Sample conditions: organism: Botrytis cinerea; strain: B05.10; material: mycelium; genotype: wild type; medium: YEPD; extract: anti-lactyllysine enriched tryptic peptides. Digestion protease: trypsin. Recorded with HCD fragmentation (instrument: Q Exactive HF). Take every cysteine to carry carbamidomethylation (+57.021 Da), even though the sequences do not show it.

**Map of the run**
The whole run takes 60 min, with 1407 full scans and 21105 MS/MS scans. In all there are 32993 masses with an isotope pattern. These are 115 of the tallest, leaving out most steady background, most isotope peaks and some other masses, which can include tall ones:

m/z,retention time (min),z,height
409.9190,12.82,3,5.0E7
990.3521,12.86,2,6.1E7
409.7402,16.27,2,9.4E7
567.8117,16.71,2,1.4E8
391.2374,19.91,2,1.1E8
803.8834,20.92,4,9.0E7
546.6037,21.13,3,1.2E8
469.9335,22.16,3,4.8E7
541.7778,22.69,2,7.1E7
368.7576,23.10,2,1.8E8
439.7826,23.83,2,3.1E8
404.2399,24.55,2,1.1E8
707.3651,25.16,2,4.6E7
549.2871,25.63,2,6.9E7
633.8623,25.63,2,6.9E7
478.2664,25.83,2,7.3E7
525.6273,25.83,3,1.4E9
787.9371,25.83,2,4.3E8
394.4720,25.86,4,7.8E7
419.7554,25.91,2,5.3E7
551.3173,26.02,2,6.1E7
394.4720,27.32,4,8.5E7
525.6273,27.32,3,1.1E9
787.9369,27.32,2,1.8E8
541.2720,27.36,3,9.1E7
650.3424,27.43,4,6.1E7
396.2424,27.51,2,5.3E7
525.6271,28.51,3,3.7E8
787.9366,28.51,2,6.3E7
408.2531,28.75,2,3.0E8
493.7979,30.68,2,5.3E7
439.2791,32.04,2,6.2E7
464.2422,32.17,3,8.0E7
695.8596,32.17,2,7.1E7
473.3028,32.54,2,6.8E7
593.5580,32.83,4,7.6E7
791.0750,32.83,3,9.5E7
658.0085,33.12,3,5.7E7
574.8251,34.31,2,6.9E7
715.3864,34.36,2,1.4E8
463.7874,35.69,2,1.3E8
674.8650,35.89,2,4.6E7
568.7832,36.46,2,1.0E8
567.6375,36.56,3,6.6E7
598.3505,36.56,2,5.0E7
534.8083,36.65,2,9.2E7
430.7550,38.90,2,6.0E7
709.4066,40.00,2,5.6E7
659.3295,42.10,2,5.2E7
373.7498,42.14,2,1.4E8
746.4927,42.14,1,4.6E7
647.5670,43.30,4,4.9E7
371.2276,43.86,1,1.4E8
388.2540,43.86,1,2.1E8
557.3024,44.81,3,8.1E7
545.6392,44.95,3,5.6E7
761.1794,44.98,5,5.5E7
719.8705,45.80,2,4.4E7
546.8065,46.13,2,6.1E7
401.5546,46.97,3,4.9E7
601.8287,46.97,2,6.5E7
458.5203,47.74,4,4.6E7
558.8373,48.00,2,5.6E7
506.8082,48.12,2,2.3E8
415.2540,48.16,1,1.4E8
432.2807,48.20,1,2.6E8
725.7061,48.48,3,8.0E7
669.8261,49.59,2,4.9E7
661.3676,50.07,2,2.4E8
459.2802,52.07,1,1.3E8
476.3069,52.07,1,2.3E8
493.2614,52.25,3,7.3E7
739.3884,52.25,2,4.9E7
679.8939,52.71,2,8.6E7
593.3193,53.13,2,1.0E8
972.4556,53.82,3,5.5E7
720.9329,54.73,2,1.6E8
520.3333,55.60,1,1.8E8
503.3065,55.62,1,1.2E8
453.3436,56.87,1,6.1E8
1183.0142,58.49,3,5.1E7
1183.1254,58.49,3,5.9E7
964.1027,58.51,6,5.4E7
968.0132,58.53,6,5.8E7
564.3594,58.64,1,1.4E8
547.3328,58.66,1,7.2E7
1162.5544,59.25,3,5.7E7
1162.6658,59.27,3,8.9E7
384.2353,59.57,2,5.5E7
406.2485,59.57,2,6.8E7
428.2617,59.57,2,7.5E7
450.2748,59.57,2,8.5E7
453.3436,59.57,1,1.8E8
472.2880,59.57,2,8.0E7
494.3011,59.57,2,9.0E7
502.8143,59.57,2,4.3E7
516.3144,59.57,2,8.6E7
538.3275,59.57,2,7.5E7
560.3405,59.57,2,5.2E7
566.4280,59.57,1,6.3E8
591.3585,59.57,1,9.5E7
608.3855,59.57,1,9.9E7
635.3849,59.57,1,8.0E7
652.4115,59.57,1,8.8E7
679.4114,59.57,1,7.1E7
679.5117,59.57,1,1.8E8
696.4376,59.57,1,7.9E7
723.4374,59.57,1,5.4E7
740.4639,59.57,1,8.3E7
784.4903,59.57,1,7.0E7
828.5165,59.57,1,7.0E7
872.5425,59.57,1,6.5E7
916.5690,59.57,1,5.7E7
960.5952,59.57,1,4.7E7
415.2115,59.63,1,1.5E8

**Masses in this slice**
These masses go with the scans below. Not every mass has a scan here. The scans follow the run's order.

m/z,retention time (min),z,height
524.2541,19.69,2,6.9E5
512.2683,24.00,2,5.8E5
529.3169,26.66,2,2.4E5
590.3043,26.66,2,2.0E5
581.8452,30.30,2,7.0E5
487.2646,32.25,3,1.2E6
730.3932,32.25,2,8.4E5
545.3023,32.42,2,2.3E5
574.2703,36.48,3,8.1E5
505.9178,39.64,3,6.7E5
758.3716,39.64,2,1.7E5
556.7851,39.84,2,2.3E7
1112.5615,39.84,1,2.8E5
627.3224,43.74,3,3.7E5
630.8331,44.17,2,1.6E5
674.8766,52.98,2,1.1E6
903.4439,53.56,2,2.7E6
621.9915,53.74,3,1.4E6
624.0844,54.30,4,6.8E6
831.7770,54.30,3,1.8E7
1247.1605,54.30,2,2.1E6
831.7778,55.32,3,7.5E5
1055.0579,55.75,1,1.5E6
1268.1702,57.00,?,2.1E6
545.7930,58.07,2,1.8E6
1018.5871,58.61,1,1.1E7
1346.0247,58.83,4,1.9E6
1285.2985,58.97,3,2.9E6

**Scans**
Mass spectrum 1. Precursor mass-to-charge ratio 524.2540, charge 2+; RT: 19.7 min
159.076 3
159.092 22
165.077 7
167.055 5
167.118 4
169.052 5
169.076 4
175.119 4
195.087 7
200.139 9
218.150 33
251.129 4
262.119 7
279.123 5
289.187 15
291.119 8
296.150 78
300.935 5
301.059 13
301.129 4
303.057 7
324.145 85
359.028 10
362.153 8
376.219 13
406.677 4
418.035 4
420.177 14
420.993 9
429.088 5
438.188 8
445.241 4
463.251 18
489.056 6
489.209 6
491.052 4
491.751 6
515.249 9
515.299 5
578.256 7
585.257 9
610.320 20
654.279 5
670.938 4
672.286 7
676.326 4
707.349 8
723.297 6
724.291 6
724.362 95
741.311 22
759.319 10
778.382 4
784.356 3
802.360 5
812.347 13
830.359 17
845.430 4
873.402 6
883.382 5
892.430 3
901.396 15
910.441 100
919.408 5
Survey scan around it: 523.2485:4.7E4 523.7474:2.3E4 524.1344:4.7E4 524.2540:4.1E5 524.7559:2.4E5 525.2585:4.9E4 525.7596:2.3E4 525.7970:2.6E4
Peak identities:
* 159.076 = int. SA
* 159.092 = imm W
* 200.139 = y2-H2O
* 218.150 = y2
* 262.119 = int. NF
* 289.187 = y3
* 296.150 = a2
* 301.129 = int. WN
* 324.145 = b2
* 376.219 = y4
* 406.677 = b7-H2O 2+
* 420.177 = b3-H2O
* 438.188 = b3
* 445.241 = y5-H2O
* 463.251 = y5
* 515.249 = precursor-H2O 2+
* 585.257 = b4
* 610.320 = y6
* 654.279 = b5-H2O
* 672.286 = b5
* 724.362 = y7
* 741.311 = b6-H2O
* 759.319 = b6
* 802.360 = a7
* 812.347 = b7-H2O
* 830.359 = b7
* 873.402 = a8
* 883.382 = b8-H2O
* 892.430 = y8-H2O
* 901.396 = b8
* 910.441 = y8
Potential peptides:
1. HWNFSSAAK: 0.99

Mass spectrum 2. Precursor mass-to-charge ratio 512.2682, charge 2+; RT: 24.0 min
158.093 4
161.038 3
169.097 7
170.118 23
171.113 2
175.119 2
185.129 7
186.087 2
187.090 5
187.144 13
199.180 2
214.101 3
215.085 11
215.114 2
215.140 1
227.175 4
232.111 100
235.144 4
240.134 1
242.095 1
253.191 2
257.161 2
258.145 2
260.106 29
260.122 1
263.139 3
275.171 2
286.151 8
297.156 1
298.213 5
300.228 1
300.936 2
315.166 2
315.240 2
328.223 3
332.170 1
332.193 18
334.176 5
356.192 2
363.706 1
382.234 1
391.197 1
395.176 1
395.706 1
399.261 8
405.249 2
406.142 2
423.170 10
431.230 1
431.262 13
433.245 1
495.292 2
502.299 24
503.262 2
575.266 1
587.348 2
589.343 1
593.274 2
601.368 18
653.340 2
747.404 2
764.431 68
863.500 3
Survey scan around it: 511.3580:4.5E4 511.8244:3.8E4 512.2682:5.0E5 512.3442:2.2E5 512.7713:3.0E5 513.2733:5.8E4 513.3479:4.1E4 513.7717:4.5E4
Peak identities:
* 171.113 = int. VA
* 185.129 = int. AL
* 232.111 = a2
* 235.144 = int. YV-CO
* 242.095 = b2-H2O
* 260.106 = b2
* 263.139 = int. YV
* 334.176 = int. YVA
* 356.192 = int. ALNG
* 395.176 = a3
* 406.142 = b3-NH3
* 423.170 = b3
* 431.262 = y4
* 502.299 = y5
* 503.262 = precursor-H2O 2+
* 575.266 = b5-H2O
* 593.274 = b5
* 601.368 = y6
* 747.404 = y7-NH3
* 764.431 = y7
Potential peptides:
1. QMYVALNGK: 0.95

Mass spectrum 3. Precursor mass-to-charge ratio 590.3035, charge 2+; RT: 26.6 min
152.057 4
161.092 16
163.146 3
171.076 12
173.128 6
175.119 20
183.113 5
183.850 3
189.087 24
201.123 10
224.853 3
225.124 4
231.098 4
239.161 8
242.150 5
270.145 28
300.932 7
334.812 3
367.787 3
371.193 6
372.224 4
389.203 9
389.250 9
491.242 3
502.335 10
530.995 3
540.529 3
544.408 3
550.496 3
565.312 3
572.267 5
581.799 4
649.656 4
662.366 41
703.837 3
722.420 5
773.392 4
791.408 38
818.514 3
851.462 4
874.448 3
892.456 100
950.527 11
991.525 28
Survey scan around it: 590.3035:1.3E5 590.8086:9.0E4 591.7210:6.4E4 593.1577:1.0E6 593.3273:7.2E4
Peak identities:
* 161.092 = a2
* 171.076 = b2-H2O
* 173.128 = int. TV-CO
* 175.119 = y1
* 183.113 = int. TV-H2O
* 189.087 = b2
* 201.123 = int. TV
* 231.098 = int. TE
* 270.145 = b3-H2O
* 371.193 = b4-H2O
* 372.224 = y2-NH3
* 389.203 = b4
* 389.250 = y2
* 502.335 = y3
* 662.366 = y4
* 773.392 = y5-H2O
* 791.408 = y5
* 874.448 = y6-H2O
* 892.456 = y6
* 991.525 = y7
Potential peptides:
1. STVTECLK(hib)R: 0.90

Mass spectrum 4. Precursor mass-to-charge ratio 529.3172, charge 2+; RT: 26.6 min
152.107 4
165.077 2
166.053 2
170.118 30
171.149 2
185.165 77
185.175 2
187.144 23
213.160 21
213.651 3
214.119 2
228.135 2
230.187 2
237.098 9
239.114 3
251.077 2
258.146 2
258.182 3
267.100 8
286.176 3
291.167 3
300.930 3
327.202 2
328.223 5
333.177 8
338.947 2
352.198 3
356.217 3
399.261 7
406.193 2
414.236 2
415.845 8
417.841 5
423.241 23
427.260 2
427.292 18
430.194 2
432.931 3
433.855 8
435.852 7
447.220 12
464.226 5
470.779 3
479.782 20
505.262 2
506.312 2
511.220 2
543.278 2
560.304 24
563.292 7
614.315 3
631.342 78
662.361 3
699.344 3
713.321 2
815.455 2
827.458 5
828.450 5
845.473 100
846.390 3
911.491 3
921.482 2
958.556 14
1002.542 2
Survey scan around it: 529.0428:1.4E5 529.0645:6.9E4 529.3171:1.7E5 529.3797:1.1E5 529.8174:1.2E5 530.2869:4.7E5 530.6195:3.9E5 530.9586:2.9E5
Peak identities:
* 185.165 = a2
* 213.160 = b2
* 228.135 = int. LN
* 258.146 = y2-H2O
* 258.182 = int. K(hib)A-CO
* 286.176 = int. K(hib)A
* 328.223 = int. LK(hib)
* 333.177 = y3
* 399.261 = int. LK(hib)A
* 414.236 = y7-H2O 2+
* 423.241 = y7 2+
* 427.292 = b3
* 430.194 = y4-NH3
* 447.220 = y4
* 470.779 = y8-H2O 2+
* 479.782 = y8 2+
* 543.278 = y5-NH3
* 560.304 = y5
* 614.315 = y6-NH3
* 631.342 = y6
* 827.458 = y7-H2O
* 828.450 = y7-NH3
* 845.473 = y7
* 958.556 = y8
Potential peptides:
1. VLK(hib)ALNGEK: 0.90

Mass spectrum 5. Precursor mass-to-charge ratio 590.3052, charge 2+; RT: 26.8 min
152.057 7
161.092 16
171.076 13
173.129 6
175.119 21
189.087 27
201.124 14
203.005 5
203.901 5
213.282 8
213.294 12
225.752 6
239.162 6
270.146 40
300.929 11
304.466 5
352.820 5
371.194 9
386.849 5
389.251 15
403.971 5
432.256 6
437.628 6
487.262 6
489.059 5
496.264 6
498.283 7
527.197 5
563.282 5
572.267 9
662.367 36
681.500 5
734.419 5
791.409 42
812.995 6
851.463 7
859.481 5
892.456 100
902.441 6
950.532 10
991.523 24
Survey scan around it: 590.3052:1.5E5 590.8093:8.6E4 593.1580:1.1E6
Same precursor as scan 3 and at about the same time. Recurring here: scan 3's b2, y1, y2, y4, y5, y6 and y7.
Peak identities:
* 161.092 = a2
* 171.076 = b2-H2O
* 173.129 = int. TV-CO
* 175.119 = y1
* 189.087 = b2
* 201.124 = int. TV
* 270.146 = b3-H2O
* 371.194 = b4-H2O
* 389.251 = y2
* 487.262 = y7-H2O 2+
* 496.264 = y7 2+
* 662.367 = y4
* 791.409 = y5
* 892.456 = y6
* 991.523 = y7
Potential peptides:
1. STVTECLK(hib)R: 0.90

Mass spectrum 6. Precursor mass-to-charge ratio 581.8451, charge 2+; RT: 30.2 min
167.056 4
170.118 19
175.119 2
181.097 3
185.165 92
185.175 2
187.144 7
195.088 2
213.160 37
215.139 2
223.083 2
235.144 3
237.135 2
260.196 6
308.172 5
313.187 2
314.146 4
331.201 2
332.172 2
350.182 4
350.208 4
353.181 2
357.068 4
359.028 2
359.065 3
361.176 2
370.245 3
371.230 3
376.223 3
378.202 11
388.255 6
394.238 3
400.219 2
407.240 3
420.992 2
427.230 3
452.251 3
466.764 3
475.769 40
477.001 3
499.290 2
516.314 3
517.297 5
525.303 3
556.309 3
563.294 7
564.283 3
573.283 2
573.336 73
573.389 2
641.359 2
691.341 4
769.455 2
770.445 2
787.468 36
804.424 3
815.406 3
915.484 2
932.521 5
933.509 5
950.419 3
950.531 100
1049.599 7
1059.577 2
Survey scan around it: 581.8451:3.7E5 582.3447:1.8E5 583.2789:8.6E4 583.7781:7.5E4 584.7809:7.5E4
Peak identities:
* 185.165 = a2
* 213.160 = b2
* 260.196 = y2
* 314.146 = int. GQQ
* 350.208 = int. YK(hib)-CO
* 370.245 = y3-H2O
* 371.230 = y3-NH3
* 376.223 = b3
* 378.202 = int. YK(hib)
* 388.255 = y3
* 394.238 = y6 2+
* 400.219 = int. K(hib)GQ
* 427.230 = int. GQQL
* 452.251 = b7 2+
* 475.769 = y7 2+
* 499.290 = y4-NH3
* 516.314 = y4
* 525.303 = y8 2+
* 556.309 = y5-NH3
* 573.336 = y5
* 770.445 = y6-NH3
* 787.468 = y6
* 933.509 = y7-NH3
* 950.531 = y7
* 1049.599 = y8
Potential peptides:
1. LVYK(hib)GQQLK: 0.90

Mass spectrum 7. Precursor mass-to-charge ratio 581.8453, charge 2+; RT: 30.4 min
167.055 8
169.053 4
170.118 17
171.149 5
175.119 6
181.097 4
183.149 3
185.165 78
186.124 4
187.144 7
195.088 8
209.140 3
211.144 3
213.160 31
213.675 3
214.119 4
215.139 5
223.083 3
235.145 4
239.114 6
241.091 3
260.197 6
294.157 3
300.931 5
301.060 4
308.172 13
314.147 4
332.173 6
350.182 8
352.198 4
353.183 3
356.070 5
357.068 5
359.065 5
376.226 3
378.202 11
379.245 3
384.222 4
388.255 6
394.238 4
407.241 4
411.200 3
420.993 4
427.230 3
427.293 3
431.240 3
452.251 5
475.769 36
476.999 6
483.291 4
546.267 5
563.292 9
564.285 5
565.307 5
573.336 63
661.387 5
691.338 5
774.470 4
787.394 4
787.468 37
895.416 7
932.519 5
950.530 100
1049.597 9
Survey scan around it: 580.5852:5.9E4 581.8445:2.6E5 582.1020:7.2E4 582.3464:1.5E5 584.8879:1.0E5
Same precursor as scan 6 and at about the same time. Shared peaks include that scan's y2, y3, y5, y6, y6 2+, y7, y7 2+ and y8.
Peak identities:
* 185.165 = a2
* 213.160 = b2
* 260.197 = y2
* 314.147 = int. GQQ
* 376.226 = b3
* 378.202 = int. YK(hib)
* 388.255 = y3
* 394.238 = y6 2+
* 427.230 = int. GQQL
* 452.251 = b7 2+
* 475.769 = y7 2+
* 573.336 = y5
* 787.468 = y6
* 950.530 = y7
* 1049.597 = y8
Potential peptides:
1. LVYK(hib)GQQLK: 0.90

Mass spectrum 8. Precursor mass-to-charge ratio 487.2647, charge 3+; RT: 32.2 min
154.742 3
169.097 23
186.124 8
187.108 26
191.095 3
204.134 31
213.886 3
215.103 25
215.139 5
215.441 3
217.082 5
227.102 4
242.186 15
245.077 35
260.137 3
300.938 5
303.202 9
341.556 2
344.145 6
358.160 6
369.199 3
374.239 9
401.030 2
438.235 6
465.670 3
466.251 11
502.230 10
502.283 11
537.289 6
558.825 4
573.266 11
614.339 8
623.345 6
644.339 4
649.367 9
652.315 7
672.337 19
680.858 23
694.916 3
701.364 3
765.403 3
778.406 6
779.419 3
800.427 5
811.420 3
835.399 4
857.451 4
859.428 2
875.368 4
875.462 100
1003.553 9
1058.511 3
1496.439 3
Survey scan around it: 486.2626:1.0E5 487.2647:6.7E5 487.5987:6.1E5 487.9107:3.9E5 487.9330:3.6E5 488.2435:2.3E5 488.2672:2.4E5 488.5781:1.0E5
Peak identities:
* 186.124 = y2-H2O
* 187.108 = a2
* 204.134 = y2
* 215.103 = b2
* 217.082 = int. DE-CO
* 227.102 = int. PE
* 242.186 = int. LK
* 245.077 = int. DE
* 303.202 = y3
* 344.145 = b3
* 358.160 = int. DEL
* 374.239 = y4
* 438.235 = y8 2+
* 502.230 = int. PEFQ
* 502.283 = y9 2+
* 558.825 = y10 2+
* 573.266 = int. PEFQA
* 614.339 = y11-H2O 2+
* 623.345 = y11 2+
* 649.367 = y6
* 672.337 = int. PEFQAV
* 680.858 = y12 2+
* 778.406 = y7
* 811.420 = b7
* 857.451 = y8-H2O
* 875.462 = y8
* 1003.553 = y9
Potential peptides:
1. VDELKPEFQAVGK: 0.99

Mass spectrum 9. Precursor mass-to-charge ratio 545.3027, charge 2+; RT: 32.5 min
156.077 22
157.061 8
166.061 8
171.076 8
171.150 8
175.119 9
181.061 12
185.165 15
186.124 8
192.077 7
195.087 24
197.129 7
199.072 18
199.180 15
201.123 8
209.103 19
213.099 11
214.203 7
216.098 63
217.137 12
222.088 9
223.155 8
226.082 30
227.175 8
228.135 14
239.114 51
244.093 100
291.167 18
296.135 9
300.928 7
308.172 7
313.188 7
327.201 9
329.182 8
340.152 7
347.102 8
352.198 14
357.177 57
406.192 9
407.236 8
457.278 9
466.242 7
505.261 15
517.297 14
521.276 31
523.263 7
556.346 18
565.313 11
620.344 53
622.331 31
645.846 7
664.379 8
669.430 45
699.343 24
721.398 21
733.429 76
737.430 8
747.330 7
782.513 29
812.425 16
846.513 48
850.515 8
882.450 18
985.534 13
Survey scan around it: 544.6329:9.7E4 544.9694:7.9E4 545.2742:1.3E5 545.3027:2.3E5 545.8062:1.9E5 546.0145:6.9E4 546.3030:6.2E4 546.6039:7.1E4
Peak identities:
* 199.180 = int. IL-CO
* 216.098 = a2
* 226.082 = b2-H2O
* 227.175 = int. IL
* 244.093 = b2
* 327.201 = int. LVN
* 329.182 = a3
* 340.152 = b3-NH3
* 357.177 = b3
* 407.236 = y3
* 457.278 = y4-CH4SO
* 521.276 = y4
* 556.346 = y5-CH4SO
* 620.344 = y5
* 669.430 = y6-CH4SO
* 733.429 = y6
* 782.513 = y7-CH4SO
* 846.513 = y7
Potential peptides:
1. NEILVNM(ox)IK: 0.85

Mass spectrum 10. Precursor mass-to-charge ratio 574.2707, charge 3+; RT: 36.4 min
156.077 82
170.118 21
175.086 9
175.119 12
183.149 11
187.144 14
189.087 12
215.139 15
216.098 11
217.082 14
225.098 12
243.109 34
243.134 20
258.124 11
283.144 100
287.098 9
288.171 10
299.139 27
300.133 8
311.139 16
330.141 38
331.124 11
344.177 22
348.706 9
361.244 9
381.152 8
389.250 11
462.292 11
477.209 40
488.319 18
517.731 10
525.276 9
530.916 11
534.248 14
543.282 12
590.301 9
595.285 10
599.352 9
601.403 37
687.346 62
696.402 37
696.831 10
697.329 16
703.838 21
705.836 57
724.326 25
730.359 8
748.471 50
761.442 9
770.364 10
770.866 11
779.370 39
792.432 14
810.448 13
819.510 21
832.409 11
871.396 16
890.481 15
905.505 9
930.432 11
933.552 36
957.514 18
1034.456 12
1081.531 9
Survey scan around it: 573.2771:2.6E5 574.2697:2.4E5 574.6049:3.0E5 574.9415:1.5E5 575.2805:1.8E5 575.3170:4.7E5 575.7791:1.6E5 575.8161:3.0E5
Peak identities:
* 156.077 = y1
* 225.098 = y2-H2O
* 243.109 = y2
* 283.144 = a2
* 311.139 = b2
* 330.141 = y3
* 344.177 = y6 2+
* 381.152 = int. EHN
* 477.209 = y4
* 517.731 = b7 2+
* 525.276 = b3
* 534.248 = y9 2+
* 595.285 = int. K(hib)EHN
* 687.346 = y6
* 696.831 = y11-H2O 2+
* 697.329 = y11-NH3 2+
* 705.836 = y11 2+
* 770.364 = y12-H2O 2+
* 770.866 = y12-H2O 2+ isotope
* 779.370 = y12 2+
* 930.432 = y8
* 1034.456 = b7
Potential peptides:
1. YFK(hib)EHNEPLFSSH: 0.90

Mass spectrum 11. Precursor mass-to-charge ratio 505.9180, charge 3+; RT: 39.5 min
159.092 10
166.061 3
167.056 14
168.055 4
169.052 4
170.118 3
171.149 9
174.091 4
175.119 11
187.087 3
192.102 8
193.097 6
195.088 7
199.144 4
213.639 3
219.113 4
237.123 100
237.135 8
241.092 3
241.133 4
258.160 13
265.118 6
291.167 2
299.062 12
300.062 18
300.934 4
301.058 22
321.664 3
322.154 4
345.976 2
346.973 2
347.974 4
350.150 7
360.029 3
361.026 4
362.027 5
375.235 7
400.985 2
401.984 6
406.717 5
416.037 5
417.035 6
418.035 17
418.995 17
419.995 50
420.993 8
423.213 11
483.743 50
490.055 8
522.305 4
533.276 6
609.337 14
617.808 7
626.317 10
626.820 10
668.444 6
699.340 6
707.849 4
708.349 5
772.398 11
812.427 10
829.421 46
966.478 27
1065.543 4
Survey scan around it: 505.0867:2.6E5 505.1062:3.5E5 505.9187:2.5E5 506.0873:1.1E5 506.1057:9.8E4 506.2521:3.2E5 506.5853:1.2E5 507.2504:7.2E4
Peak identities:
* 159.092 = imm W
* 175.119 = y1
* 195.088 = int. HG
* 237.123 = a2
* 237.135 = int. VH
* 265.118 = b2
* 322.154 = int. YW-CO
* 350.150 = int. YW
* 375.235 = y3
* 423.213 = int. WVH
* 483.743 = y8 2+
* 522.305 = y4
* 533.276 = y9 2+
* 609.337 = y5
* 617.808 = y10-NH3 2+
* 626.317 = y10 2+
* 626.820 = y10 2+ isotope
* 699.340 = y11-NH3 2+
* 707.849 = y11 2+
* 708.349 = y11 2+ isotope
* 772.398 = y6
* 829.421 = y7
* 966.478 = y8
* 1065.543 = y9
Potential peptides:
1. TYWVHGYSFTVR: 0.99

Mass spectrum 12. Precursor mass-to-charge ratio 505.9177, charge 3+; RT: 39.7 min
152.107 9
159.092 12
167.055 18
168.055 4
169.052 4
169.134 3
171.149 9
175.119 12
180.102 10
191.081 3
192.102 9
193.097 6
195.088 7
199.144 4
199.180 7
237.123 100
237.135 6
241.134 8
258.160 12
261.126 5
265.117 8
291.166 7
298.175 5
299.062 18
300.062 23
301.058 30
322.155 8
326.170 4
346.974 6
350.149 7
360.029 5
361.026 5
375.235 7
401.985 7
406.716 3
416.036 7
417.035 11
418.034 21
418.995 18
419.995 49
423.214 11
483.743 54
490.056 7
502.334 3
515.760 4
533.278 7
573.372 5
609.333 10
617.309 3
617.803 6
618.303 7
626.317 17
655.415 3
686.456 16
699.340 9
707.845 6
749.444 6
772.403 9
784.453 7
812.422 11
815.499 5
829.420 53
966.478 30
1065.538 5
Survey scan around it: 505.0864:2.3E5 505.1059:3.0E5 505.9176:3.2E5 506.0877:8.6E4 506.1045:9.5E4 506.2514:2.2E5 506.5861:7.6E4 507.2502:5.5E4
Same precursor as scan 11 and at about the same time. The peaks in common include scan 11's y6, y7, y8, y8 2+, y9, y9 2+, y10 2+ and y11 2+.
Peak identities:
* 159.092 = imm W
* 175.119 = y1
* 195.088 = int. HG
* 237.123 = a2
* 237.135 = int. VH
* 265.117 = b2
* 322.155 = int. YW-CO
* 350.149 = int. YW
* 375.235 = y3
* 423.214 = int. WVH
* 483.743 = y8 2+
* 533.278 = y9 2+
* 609.333 = y5
* 617.309 = y10-H2O 2+
* 617.803 = y10-NH3 2+
* 618.303 = y10-NH3 2+ isotope
* 626.317 = y10 2+
* 699.340 = y11-NH3 2+
* 707.845 = y11 2+
* 772.403 = y6
* 829.420 = y7
* 966.478 = y8
* 1065.538 = y9
Potential peptides:
1. TYWVHGYSFTVR: 0.99

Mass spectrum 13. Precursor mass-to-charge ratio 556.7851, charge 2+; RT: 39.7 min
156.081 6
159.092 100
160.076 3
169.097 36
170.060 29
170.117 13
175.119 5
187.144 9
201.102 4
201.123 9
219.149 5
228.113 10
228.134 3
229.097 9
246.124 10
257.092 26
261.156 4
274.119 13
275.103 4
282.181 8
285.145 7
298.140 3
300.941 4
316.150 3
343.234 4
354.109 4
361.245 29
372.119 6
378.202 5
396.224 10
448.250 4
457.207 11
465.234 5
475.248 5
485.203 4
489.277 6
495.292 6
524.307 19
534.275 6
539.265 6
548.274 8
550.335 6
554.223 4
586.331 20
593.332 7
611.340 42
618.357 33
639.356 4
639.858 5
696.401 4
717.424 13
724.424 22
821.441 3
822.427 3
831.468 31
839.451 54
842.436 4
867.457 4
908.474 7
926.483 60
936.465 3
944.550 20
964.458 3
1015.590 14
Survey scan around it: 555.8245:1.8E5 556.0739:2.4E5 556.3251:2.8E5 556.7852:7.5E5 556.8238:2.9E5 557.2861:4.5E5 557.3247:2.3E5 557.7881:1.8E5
Peak identities:
* 159.092 = imm W
* 201.123 = int. LS
* 246.124 = a2
* 274.119 = b2
* 298.140 = int. SDL-H2O
* 316.150 = int. SDL
* 343.234 = y2-H2O
* 361.245 = y2
* 378.202 = int. YK(hib)
* 465.234 = int. SYK(hib)
* 524.307 = y3
* 548.274 = precursor-NH3 2+
* 593.332 = y4-H2O
* 611.340 = y4
* 724.424 = y5
* 821.441 = y6-H2O
* 822.427 = y6-NH3
* 839.451 = y6
* 908.474 = y7-H2O
* 926.483 = y7
Potential peptides:
1. WSDLSYK(hib)K: 0.85

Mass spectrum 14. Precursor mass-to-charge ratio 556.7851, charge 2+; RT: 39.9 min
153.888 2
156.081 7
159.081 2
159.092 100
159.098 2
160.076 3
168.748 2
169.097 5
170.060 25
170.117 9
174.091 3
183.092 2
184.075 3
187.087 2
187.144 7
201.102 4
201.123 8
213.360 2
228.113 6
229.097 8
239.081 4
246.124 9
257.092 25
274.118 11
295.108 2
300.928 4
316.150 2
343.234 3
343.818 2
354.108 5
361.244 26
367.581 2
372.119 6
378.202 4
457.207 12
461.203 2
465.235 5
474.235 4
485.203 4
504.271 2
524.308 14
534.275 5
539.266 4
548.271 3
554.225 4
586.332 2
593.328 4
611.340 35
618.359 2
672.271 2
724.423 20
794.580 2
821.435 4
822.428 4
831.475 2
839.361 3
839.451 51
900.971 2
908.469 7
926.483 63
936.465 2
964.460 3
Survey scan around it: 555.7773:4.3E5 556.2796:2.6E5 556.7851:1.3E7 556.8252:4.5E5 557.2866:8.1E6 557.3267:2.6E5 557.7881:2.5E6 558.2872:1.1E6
The same precursor as scan 13 and at about the same time. Recurring here: that scan's b2, y2, y3, y4, y5, y6 and y7.
Peak identities:
* 159.092 = imm W
* 201.123 = int. LS
* 246.124 = a2
* 274.118 = b2
* 316.150 = int. SDL
* 343.234 = y2-H2O
* 361.244 = y2
* 378.202 = int. YK(hib)
* 465.235 = int. SYK(hib)
* 524.308 = y3
* 548.271 = precursor-NH3 2+
* 593.328 = y4-H2O
* 611.340 = y4
* 724.423 = y5
* 821.435 = y6-H2O
* 822.428 = y6-NH3
* 839.451 = y6
* 908.469 = y7-H2O
* 926.483 = y7
Potential peptides:
1. WSDLSYK(hib)K: 0.85

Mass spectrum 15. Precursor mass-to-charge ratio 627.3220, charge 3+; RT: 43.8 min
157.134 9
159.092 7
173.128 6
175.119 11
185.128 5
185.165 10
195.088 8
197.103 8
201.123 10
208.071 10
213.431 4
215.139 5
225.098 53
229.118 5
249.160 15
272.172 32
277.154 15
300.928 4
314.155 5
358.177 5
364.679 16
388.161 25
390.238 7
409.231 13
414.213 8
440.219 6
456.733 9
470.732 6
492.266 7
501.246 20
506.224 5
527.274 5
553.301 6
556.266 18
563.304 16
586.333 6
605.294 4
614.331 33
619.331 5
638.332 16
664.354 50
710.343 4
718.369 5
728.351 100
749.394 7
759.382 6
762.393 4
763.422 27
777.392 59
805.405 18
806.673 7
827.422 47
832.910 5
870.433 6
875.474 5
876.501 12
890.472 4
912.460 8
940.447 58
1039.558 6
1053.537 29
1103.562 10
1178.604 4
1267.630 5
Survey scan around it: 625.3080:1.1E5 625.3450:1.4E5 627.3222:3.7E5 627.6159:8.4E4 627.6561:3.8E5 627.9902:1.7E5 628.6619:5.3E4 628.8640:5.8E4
Peak identities:
* 173.128 = int. VT-CO
* 175.119 = y1
* 197.103 = a2
* 201.123 = int. VT
* 225.098 = b2
* 249.160 = int. YL-CO
* 272.172 = y2
* 277.154 = int. YL
* 314.155 = y5 2+
* 364.679 = y6 2+
* 388.161 = b3
* 390.238 = int. YLL
* 409.231 = y3
* 414.213 = y7 2+
* 440.219 = int. LYY
* 470.732 = b7 2+
* 492.266 = y4-CH4SO
* 501.246 = b4
* 527.274 = b8 2+
* 553.301 = int. YLLY
* 556.266 = y4
* 563.304 = y5-CH4SO
* 586.333 = a5
* 614.331 = b5
* 664.354 = y6-CH4SO
* 710.343 = y6-H2O
* 728.351 = y6
* 749.394 = a6
* 759.382 = b6-H2O
* 763.422 = y7-CH4SO
* 777.392 = b6
* 827.422 = y7
* 876.501 = y8-CH4SO
* 1053.537 = b8
* 1103.562 = y9
Potential peptides:
1. SHYLLYYLVTAM(ox)HPR: 0.99

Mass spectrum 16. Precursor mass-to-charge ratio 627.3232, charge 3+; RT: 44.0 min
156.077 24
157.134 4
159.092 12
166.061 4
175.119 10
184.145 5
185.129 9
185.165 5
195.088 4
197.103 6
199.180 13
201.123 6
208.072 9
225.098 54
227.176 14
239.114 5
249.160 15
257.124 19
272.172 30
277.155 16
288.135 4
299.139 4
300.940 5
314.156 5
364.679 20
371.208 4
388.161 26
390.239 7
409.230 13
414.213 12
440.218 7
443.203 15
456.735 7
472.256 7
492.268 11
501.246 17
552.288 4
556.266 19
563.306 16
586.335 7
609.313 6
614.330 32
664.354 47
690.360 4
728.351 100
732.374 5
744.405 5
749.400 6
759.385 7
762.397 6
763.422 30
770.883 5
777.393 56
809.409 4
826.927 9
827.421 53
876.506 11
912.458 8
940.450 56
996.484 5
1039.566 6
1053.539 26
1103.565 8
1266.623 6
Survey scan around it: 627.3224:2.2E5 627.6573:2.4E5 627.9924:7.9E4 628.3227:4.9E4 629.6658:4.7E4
The same precursor as scan 15 and at about the same time. The peaks in common include scan 15's y3, y4, y5 2+, y6, y6 2+, y7, y7 2+ and y9.
Peak identities:
* 175.119 = y1
* 197.103 = a2
* 199.180 = int. LL-CO
* 201.123 = int. VT
* 225.098 = b2
* 227.176 = int. LL
* 249.160 = int. YL-CO
* 272.172 = y2
* 277.155 = int. YL
* 314.156 = y5 2+
* 364.679 = y6 2+
* 388.161 = b3
* 390.239 = int. YLL
* 409.230 = y3
* 414.213 = y7 2+
* 440.218 = int. LYY
* 492.268 = y4-CH4SO
* 501.246 = b4
* 552.288 = y9 2+
* 556.266 = y4
* 563.306 = y5-CH4SO
* 586.335 = a5
* 614.330 = b5
* 664.354 = y6-CH4SO
* 690.360 = y11 2+
* 728.351 = y6
* 749.400 = a6
* 759.385 = b6-H2O
* 763.422 = y7-CH4SO
* 777.393 = b6
* 809.409 = y7-H2O
* 827.421 = y7
* 876.506 = y8-CH4SO
* 912.458 = a7
* 940.450 = b7
* 1039.566 = y9-CH4SO
* 1053.539 = b8
* 1103.565 = y9
* 1266.623 = y10
Potential peptides:
1. SHYLLYYLVTAM(ox)HPR: 0.99

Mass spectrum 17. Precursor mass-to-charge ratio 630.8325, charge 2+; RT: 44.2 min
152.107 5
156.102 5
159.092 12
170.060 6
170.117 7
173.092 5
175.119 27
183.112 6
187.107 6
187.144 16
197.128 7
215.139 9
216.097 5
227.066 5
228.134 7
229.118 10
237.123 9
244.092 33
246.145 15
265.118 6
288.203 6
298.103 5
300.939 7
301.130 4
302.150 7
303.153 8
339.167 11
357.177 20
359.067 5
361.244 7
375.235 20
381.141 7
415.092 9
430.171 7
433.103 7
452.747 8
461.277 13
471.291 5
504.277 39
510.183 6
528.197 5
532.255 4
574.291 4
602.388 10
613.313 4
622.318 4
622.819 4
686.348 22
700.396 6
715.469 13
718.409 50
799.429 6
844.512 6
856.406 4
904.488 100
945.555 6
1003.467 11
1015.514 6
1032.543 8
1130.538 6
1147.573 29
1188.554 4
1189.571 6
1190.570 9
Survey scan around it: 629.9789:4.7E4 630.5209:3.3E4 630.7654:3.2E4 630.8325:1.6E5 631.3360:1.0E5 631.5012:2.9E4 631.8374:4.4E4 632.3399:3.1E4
Peak identities:
* 159.092 = imm W
* 175.119 = y1
* 216.097 = int. DQ-CO
* 229.118 = b2
* 244.092 = int. DQ
* 288.203 = y2
* 339.167 = b3-H2O
* 357.177 = b3
* 375.235 = y3
* 430.171 = int. DQW
* 452.747 = y6 2+
* 504.277 = y4
* 574.291 = y8 2+
* 622.318 = precursor-NH3 2+
* 622.819 = precursor-NH3 2+ isotope
* 700.396 = y5-H2O
* 718.409 = y5
* 904.488 = y6
* 1015.514 = y7-NH3
* 1032.543 = y7
* 1130.538 = y8-NH3
* 1147.573 = y8
Potential peptides:
1. LDQWK(hib)ESLR: 0.90

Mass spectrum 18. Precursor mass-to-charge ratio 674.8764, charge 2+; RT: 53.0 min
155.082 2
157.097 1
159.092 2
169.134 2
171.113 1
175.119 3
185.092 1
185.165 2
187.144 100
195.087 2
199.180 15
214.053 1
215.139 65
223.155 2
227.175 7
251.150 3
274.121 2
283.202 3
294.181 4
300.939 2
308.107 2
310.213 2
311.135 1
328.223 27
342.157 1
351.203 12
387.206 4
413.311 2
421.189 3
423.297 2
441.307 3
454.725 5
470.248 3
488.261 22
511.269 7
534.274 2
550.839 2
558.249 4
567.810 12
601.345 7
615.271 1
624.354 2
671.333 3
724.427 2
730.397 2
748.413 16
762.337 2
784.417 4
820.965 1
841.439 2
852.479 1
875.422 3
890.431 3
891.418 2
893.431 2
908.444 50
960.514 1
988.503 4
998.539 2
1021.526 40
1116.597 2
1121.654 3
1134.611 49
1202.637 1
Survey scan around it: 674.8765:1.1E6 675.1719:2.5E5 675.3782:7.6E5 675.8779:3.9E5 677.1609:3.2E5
Peak identities:
* 187.144 = a2
* 195.087 = int. HG
* 199.180 = int. LL-CO
* 215.139 = b2
* 223.155 = int. IH-CO
* 227.175 = int. LL
* 251.150 = int. IH
* 274.121 = int. LC
* 294.181 = y2
* 308.107 = int. CF
* 310.213 = b3-H2O
* 328.223 = b3
* 342.157 = int. HGF
* 351.203 = y3
* 387.206 = int. LLC
* 413.311 = a4
* 421.189 = int. LCF
* 423.297 = b4-H2O
* 441.307 = b4
* 454.725 = y7 2+
* 470.248 = y4-H2O
* 488.261 = y4
* 511.269 = y8 2+
* 534.274 = int. LLCF
* 558.249 = int. CFIH
* 567.810 = y9 2+
* 624.354 = y10 2+
* 730.397 = b6-H2O
* 748.413 = b6
* 891.418 = y7-NH3
* 908.444 = y7
* 1021.526 = y8
* 1134.611 = y9
* 1202.637 = b10
Potential peptides:
1. TLLLCFIHGFK: 0.50
2. TILLCFIHGFK: 0.50
The I/L forms fit the peaks equally well.

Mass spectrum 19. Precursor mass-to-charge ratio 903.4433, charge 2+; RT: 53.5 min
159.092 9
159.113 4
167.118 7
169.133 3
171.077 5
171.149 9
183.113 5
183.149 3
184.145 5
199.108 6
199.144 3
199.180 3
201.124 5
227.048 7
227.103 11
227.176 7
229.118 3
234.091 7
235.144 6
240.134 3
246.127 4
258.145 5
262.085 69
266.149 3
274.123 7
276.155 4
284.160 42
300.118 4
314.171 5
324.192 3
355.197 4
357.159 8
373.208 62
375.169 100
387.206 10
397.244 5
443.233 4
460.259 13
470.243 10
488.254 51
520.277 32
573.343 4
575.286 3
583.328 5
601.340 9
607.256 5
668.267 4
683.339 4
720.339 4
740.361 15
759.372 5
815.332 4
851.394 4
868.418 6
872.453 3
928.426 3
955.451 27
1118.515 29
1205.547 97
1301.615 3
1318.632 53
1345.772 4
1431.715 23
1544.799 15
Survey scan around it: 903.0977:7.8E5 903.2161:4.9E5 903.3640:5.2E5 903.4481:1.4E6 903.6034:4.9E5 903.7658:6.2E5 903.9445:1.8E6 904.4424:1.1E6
Peak identities:
* 183.113 = int. IS-H2O
* 199.108 = int. PE-CO
* 199.180 = int. LL-CO
* 201.124 = int. IS
* 227.103 = int. PE
* 227.176 = int. LL
* 234.091 = a2
* 246.127 = int. CL-CO
* 258.145 = y2-H2O
* 262.085 = b2
* 274.123 = int. CL
* 276.155 = y2
* 355.197 = y3-H2O
* 357.159 = b3-H2O
* 373.208 = y3
* 375.169 = b3
* 387.206 = int. CLL
* 460.259 = a4
* 470.243 = b4-H2O
* 488.254 = b4
* 520.277 = y4
* 573.343 = a5
* 583.328 = b5-H2O
* 601.340 = b5
* 683.339 = y5
* 740.361 = y6
* 851.394 = y7-NH3
* 868.418 = y7
* 955.451 = y8
* 1118.515 = y9
* 1205.547 = y10
* 1301.615 = y11-NH3
* 1318.632 = y11
* 1431.715 = y12
* 1544.799 = y13
Potential peptides:
1. TCLLISYSQGYFPEK: 0.99

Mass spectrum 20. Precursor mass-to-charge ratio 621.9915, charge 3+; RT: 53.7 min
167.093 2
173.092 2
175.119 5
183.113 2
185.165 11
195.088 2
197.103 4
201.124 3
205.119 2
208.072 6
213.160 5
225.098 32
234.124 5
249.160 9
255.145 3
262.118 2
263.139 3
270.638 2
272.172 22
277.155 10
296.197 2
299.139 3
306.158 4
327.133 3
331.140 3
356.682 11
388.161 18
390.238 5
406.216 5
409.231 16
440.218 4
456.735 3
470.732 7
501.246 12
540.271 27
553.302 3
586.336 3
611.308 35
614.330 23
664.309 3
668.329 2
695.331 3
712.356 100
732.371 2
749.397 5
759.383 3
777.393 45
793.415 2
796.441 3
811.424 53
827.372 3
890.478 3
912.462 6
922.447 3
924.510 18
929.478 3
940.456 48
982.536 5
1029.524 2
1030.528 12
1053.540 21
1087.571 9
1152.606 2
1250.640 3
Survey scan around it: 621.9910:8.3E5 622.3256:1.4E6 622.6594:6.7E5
Relative to scan 15, this peptide measures about 15.99 Da lighter. Recurring here: scan 15's b4, b5, b6, b7 2+, b8, y1, y2 and y3. Shifted by that mass, divided by the ion's charge: scan 15's y4 to 540.271, y5 2+ to 306.158, y6 to 712.356, y6 2+ to 356.682, y7 to 811.424.
Peak identities:
* 173.092 = int. TA
* 175.119 = y1
* 183.113 = int. VT-H2O
* 185.165 = int. LV-CO
* 197.103 = a2
* 201.124 = int. VT
* 205.119 = y3 2+
* 213.160 = int. LV
* 225.098 = b2
* 249.160 = int. YL-CO
* 255.145 = y2-NH3
* 270.638 = y4 2+
* 272.172 = y2
* 277.155 = int. YL
* 299.139 = int. YY-CO
* 306.158 = y5 2+
* 327.133 = int. YY
* 356.682 = y6 2+
* 388.161 = b3
* 390.238 = int. YLL
* 406.216 = y7 2+
* 409.231 = y3
* 440.218 = int. LYY
* 470.732 = b7 2+
* 501.246 = b4
* 540.271 = y4
* 553.302 = int. YLLY
* 586.336 = a5
* 611.308 = y5
* 614.330 = b5
* 695.331 = y6-NH3
* 712.356 = y6
* 749.397 = a6
* 759.383 = b6-H2O
* 777.393 = b6
* 793.415 = y7-H2O
* 811.424 = y7
* 912.462 = a7
* 922.447 = b7-H2O
* 924.510 = y8
* 940.456 = b7
* 1053.540 = b8
* 1087.571 = y9
* 1152.606 = b9
* 1250.640 = y10
Potential peptides:
1. SHYLLYYLVTAMHPR: 0.99

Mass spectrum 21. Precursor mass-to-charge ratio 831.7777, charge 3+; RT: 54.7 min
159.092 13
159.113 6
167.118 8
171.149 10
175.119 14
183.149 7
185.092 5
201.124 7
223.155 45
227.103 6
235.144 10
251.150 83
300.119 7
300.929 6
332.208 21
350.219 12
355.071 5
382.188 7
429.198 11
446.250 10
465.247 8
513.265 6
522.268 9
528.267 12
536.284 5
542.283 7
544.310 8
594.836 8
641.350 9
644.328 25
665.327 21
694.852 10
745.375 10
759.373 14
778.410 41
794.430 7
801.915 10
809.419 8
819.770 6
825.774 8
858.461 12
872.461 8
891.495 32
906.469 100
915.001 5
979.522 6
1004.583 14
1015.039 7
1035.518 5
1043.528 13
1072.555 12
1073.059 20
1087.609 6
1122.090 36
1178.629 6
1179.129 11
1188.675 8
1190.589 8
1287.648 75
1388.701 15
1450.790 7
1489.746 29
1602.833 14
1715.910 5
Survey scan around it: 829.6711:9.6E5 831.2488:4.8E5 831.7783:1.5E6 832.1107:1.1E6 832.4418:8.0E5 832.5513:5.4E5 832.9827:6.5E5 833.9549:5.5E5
Peak identities:
* 175.119 = y1
* 223.155 = a2
* 251.150 = b2
* 332.208 = b3-H2O
* 350.219 = b3
* 382.188 = int. PFH
* 429.198 = int. DAEI
* 446.250 = b8 2+
* 465.247 = b4
* 513.265 = y9-H2O 2+
* 522.268 = y9 2+
* 536.284 = b5
* 544.310 = b10-H2O 2+
* 594.836 = b11-H2O 2+
* 644.328 = y11 2+
* 665.327 = b6
* 694.852 = y12 2+
* 745.375 = y13 2+
* 778.410 = b7
* 794.430 = b14 2+
* 801.915 = y14 2+
* 809.419 = y7
* 825.774 = precursor-H2O 3+
* 858.461 = y15 2+
* 891.495 = b8
* 906.469 = y8
* 915.001 = y16 2+
* 979.522 = y17 2+
* 1004.583 = b9
* 1015.039 = y18 2+
* 1043.528 = y9
* 1072.555 = y19 2+
* 1073.059 = y19 2+ isotope
* 1087.609 = b10-H2O
* 1122.090 = y20 2+
* 1178.629 = y21 2+
* 1179.129 = y21 2+ isotope
* 1190.589 = y10
* 1287.648 = y11
* 1388.701 = y12
* 1450.790 = b13
* 1489.746 = y13
* 1602.833 = y14
* 1715.910 = y15
Potential peptides:
1. HLVDAEIIITTPFHPGYLTAER: 0.99

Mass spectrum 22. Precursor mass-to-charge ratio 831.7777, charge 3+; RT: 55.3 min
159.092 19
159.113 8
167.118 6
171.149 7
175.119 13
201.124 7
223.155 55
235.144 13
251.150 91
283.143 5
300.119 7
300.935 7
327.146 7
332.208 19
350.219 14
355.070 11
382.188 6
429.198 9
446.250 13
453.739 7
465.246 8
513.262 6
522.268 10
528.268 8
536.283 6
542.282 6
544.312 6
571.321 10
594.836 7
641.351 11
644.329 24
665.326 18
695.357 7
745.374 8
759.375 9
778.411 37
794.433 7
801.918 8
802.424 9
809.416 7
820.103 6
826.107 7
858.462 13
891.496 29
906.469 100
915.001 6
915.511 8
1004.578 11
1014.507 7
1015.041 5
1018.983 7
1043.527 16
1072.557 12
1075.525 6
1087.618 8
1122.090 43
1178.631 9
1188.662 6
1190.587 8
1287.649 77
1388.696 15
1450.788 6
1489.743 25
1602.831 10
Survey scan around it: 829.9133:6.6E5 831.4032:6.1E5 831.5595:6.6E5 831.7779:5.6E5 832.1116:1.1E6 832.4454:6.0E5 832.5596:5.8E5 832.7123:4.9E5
Same precursor as scan 21. The peaks in common include scan 21's y14, y14 2+, y15 2+, y16 2+, y18 2+, y19 2+, y20 2+ and y21 2+.
Peak identities:
* 175.119 = y1
* 223.155 = a2
* 251.150 = b2
* 332.208 = b3-H2O
* 350.219 = b3
* 382.188 = int. PFH
* 429.198 = int. DAEI
* 446.250 = b8 2+
* 453.739 = y8 2+
* 465.246 = b4
* 513.262 = y9-H2O 2+
* 522.268 = y9 2+
* 536.283 = b5
* 544.312 = b10-H2O 2+
* 571.321 = y5-H2O
* 594.836 = b11-H2O 2+
* 644.329 = y11 2+
* 665.326 = b6
* 745.374 = y13 2+
* 778.411 = b7
* 794.433 = b14 2+
* 801.918 = y14 2+
* 802.424 = y14 2+ isotope
* 809.416 = y7
* 826.107 = precursor-NH3 3+
* 858.462 = y15 2+
* 891.496 = b8
* 906.469 = y8
* 915.001 = y16 2+
* 915.511 = y16 2+ isotope
* 1004.578 = b9
* 1015.041 = y18 2+
* 1043.527 = y9
* 1072.557 = y19 2+
* 1087.618 = b10-H2O
* 1122.090 = y20 2+
* 1178.631 = y21 2+
* 1188.662 = b11-H2O
* 1190.587 = y10
* 1287.649 = y11
* 1388.696 = y12
* 1450.788 = b13
* 1489.743 = y13
* 1602.831 = y14
Potential peptides:
1. HLVDAEIIITTPFHPGYLTAER: 0.99

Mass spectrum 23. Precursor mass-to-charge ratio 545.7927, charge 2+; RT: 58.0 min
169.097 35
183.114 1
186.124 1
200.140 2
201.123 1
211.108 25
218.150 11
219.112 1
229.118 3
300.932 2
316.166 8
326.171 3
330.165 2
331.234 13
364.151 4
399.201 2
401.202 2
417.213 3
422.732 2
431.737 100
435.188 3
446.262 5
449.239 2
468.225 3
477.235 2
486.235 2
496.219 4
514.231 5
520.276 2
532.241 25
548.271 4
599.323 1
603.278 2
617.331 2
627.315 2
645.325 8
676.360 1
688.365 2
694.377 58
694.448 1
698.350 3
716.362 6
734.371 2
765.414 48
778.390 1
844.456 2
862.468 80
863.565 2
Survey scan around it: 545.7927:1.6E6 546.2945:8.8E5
Peak identities:
* 169.097 = int. PA
* 200.140 = y2-H2O
* 201.123 = a2
* 211.108 = b2-H2O
* 218.150 = y2
* 219.112 = int. AF
* 229.118 = b2
* 316.166 = int. PAF
* 326.171 = b3
* 330.165 = int. TDI
* 331.234 = y3
* 364.151 = int. FTD
* 401.202 = int. TDIA
* 417.213 = int. PAFT
* 422.732 = y8-H2O 2+
* 431.737 = y8 2+
* 435.188 = int. AFTD
* 446.262 = y4
* 477.235 = int. FTDI
* 532.241 = int. PAFTD
* 617.331 = a6
* 627.315 = b6-H2O
* 645.325 = b6
* 676.360 = y6-H2O
* 694.377 = y6
* 765.414 = y7
* 844.456 = y8-H2O
* 862.468 = y8
Potential peptides:
1. (ac)-SVPAFTDIAK: 0.95

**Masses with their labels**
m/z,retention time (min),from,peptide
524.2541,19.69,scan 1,HWNFSSAAK
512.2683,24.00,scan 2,QMYVALNGK
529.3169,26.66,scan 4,VLK(hib)ALNGEK
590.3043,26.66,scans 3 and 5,STVTECLK(hib)R
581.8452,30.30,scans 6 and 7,LVYK(hib)GQQLK
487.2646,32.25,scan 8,VDELKPEFQAVGK
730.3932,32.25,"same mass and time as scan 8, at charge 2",VDELKPEFQAVGK
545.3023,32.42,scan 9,NEILVNM(ox)IK
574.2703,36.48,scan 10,YFK(hib)EHNEPLFSSH
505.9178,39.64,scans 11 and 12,TYWVHGYSFTVR
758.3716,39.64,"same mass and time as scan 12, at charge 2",TYWVHGYSFTVR
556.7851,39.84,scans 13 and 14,WSDLSYK(hib)K
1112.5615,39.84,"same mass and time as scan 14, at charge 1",WSDLSYK(hib)K
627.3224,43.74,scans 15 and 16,SHYLLYYLVTAM(ox)HPR
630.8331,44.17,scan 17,LDQWK(hib)ESLR
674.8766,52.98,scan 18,TLLLCFIHGFK (I or L uncertain)
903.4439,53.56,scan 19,TCLLISYSQGYFPEK
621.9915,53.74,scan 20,SHYLLYYLVTAMHPR
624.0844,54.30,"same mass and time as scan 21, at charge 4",HLVDAEIIITTPFHPGYLTAER
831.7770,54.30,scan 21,HLVDAEIIITTPFHPGYLTAER
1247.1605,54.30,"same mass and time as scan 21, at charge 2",HLVDAEIIITTPFHPGYLTAER
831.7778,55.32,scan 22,HLVDAEIIITTPFHPGYLTAER
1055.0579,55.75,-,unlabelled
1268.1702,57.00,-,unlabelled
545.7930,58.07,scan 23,(ac)-SVPAFTDIAK
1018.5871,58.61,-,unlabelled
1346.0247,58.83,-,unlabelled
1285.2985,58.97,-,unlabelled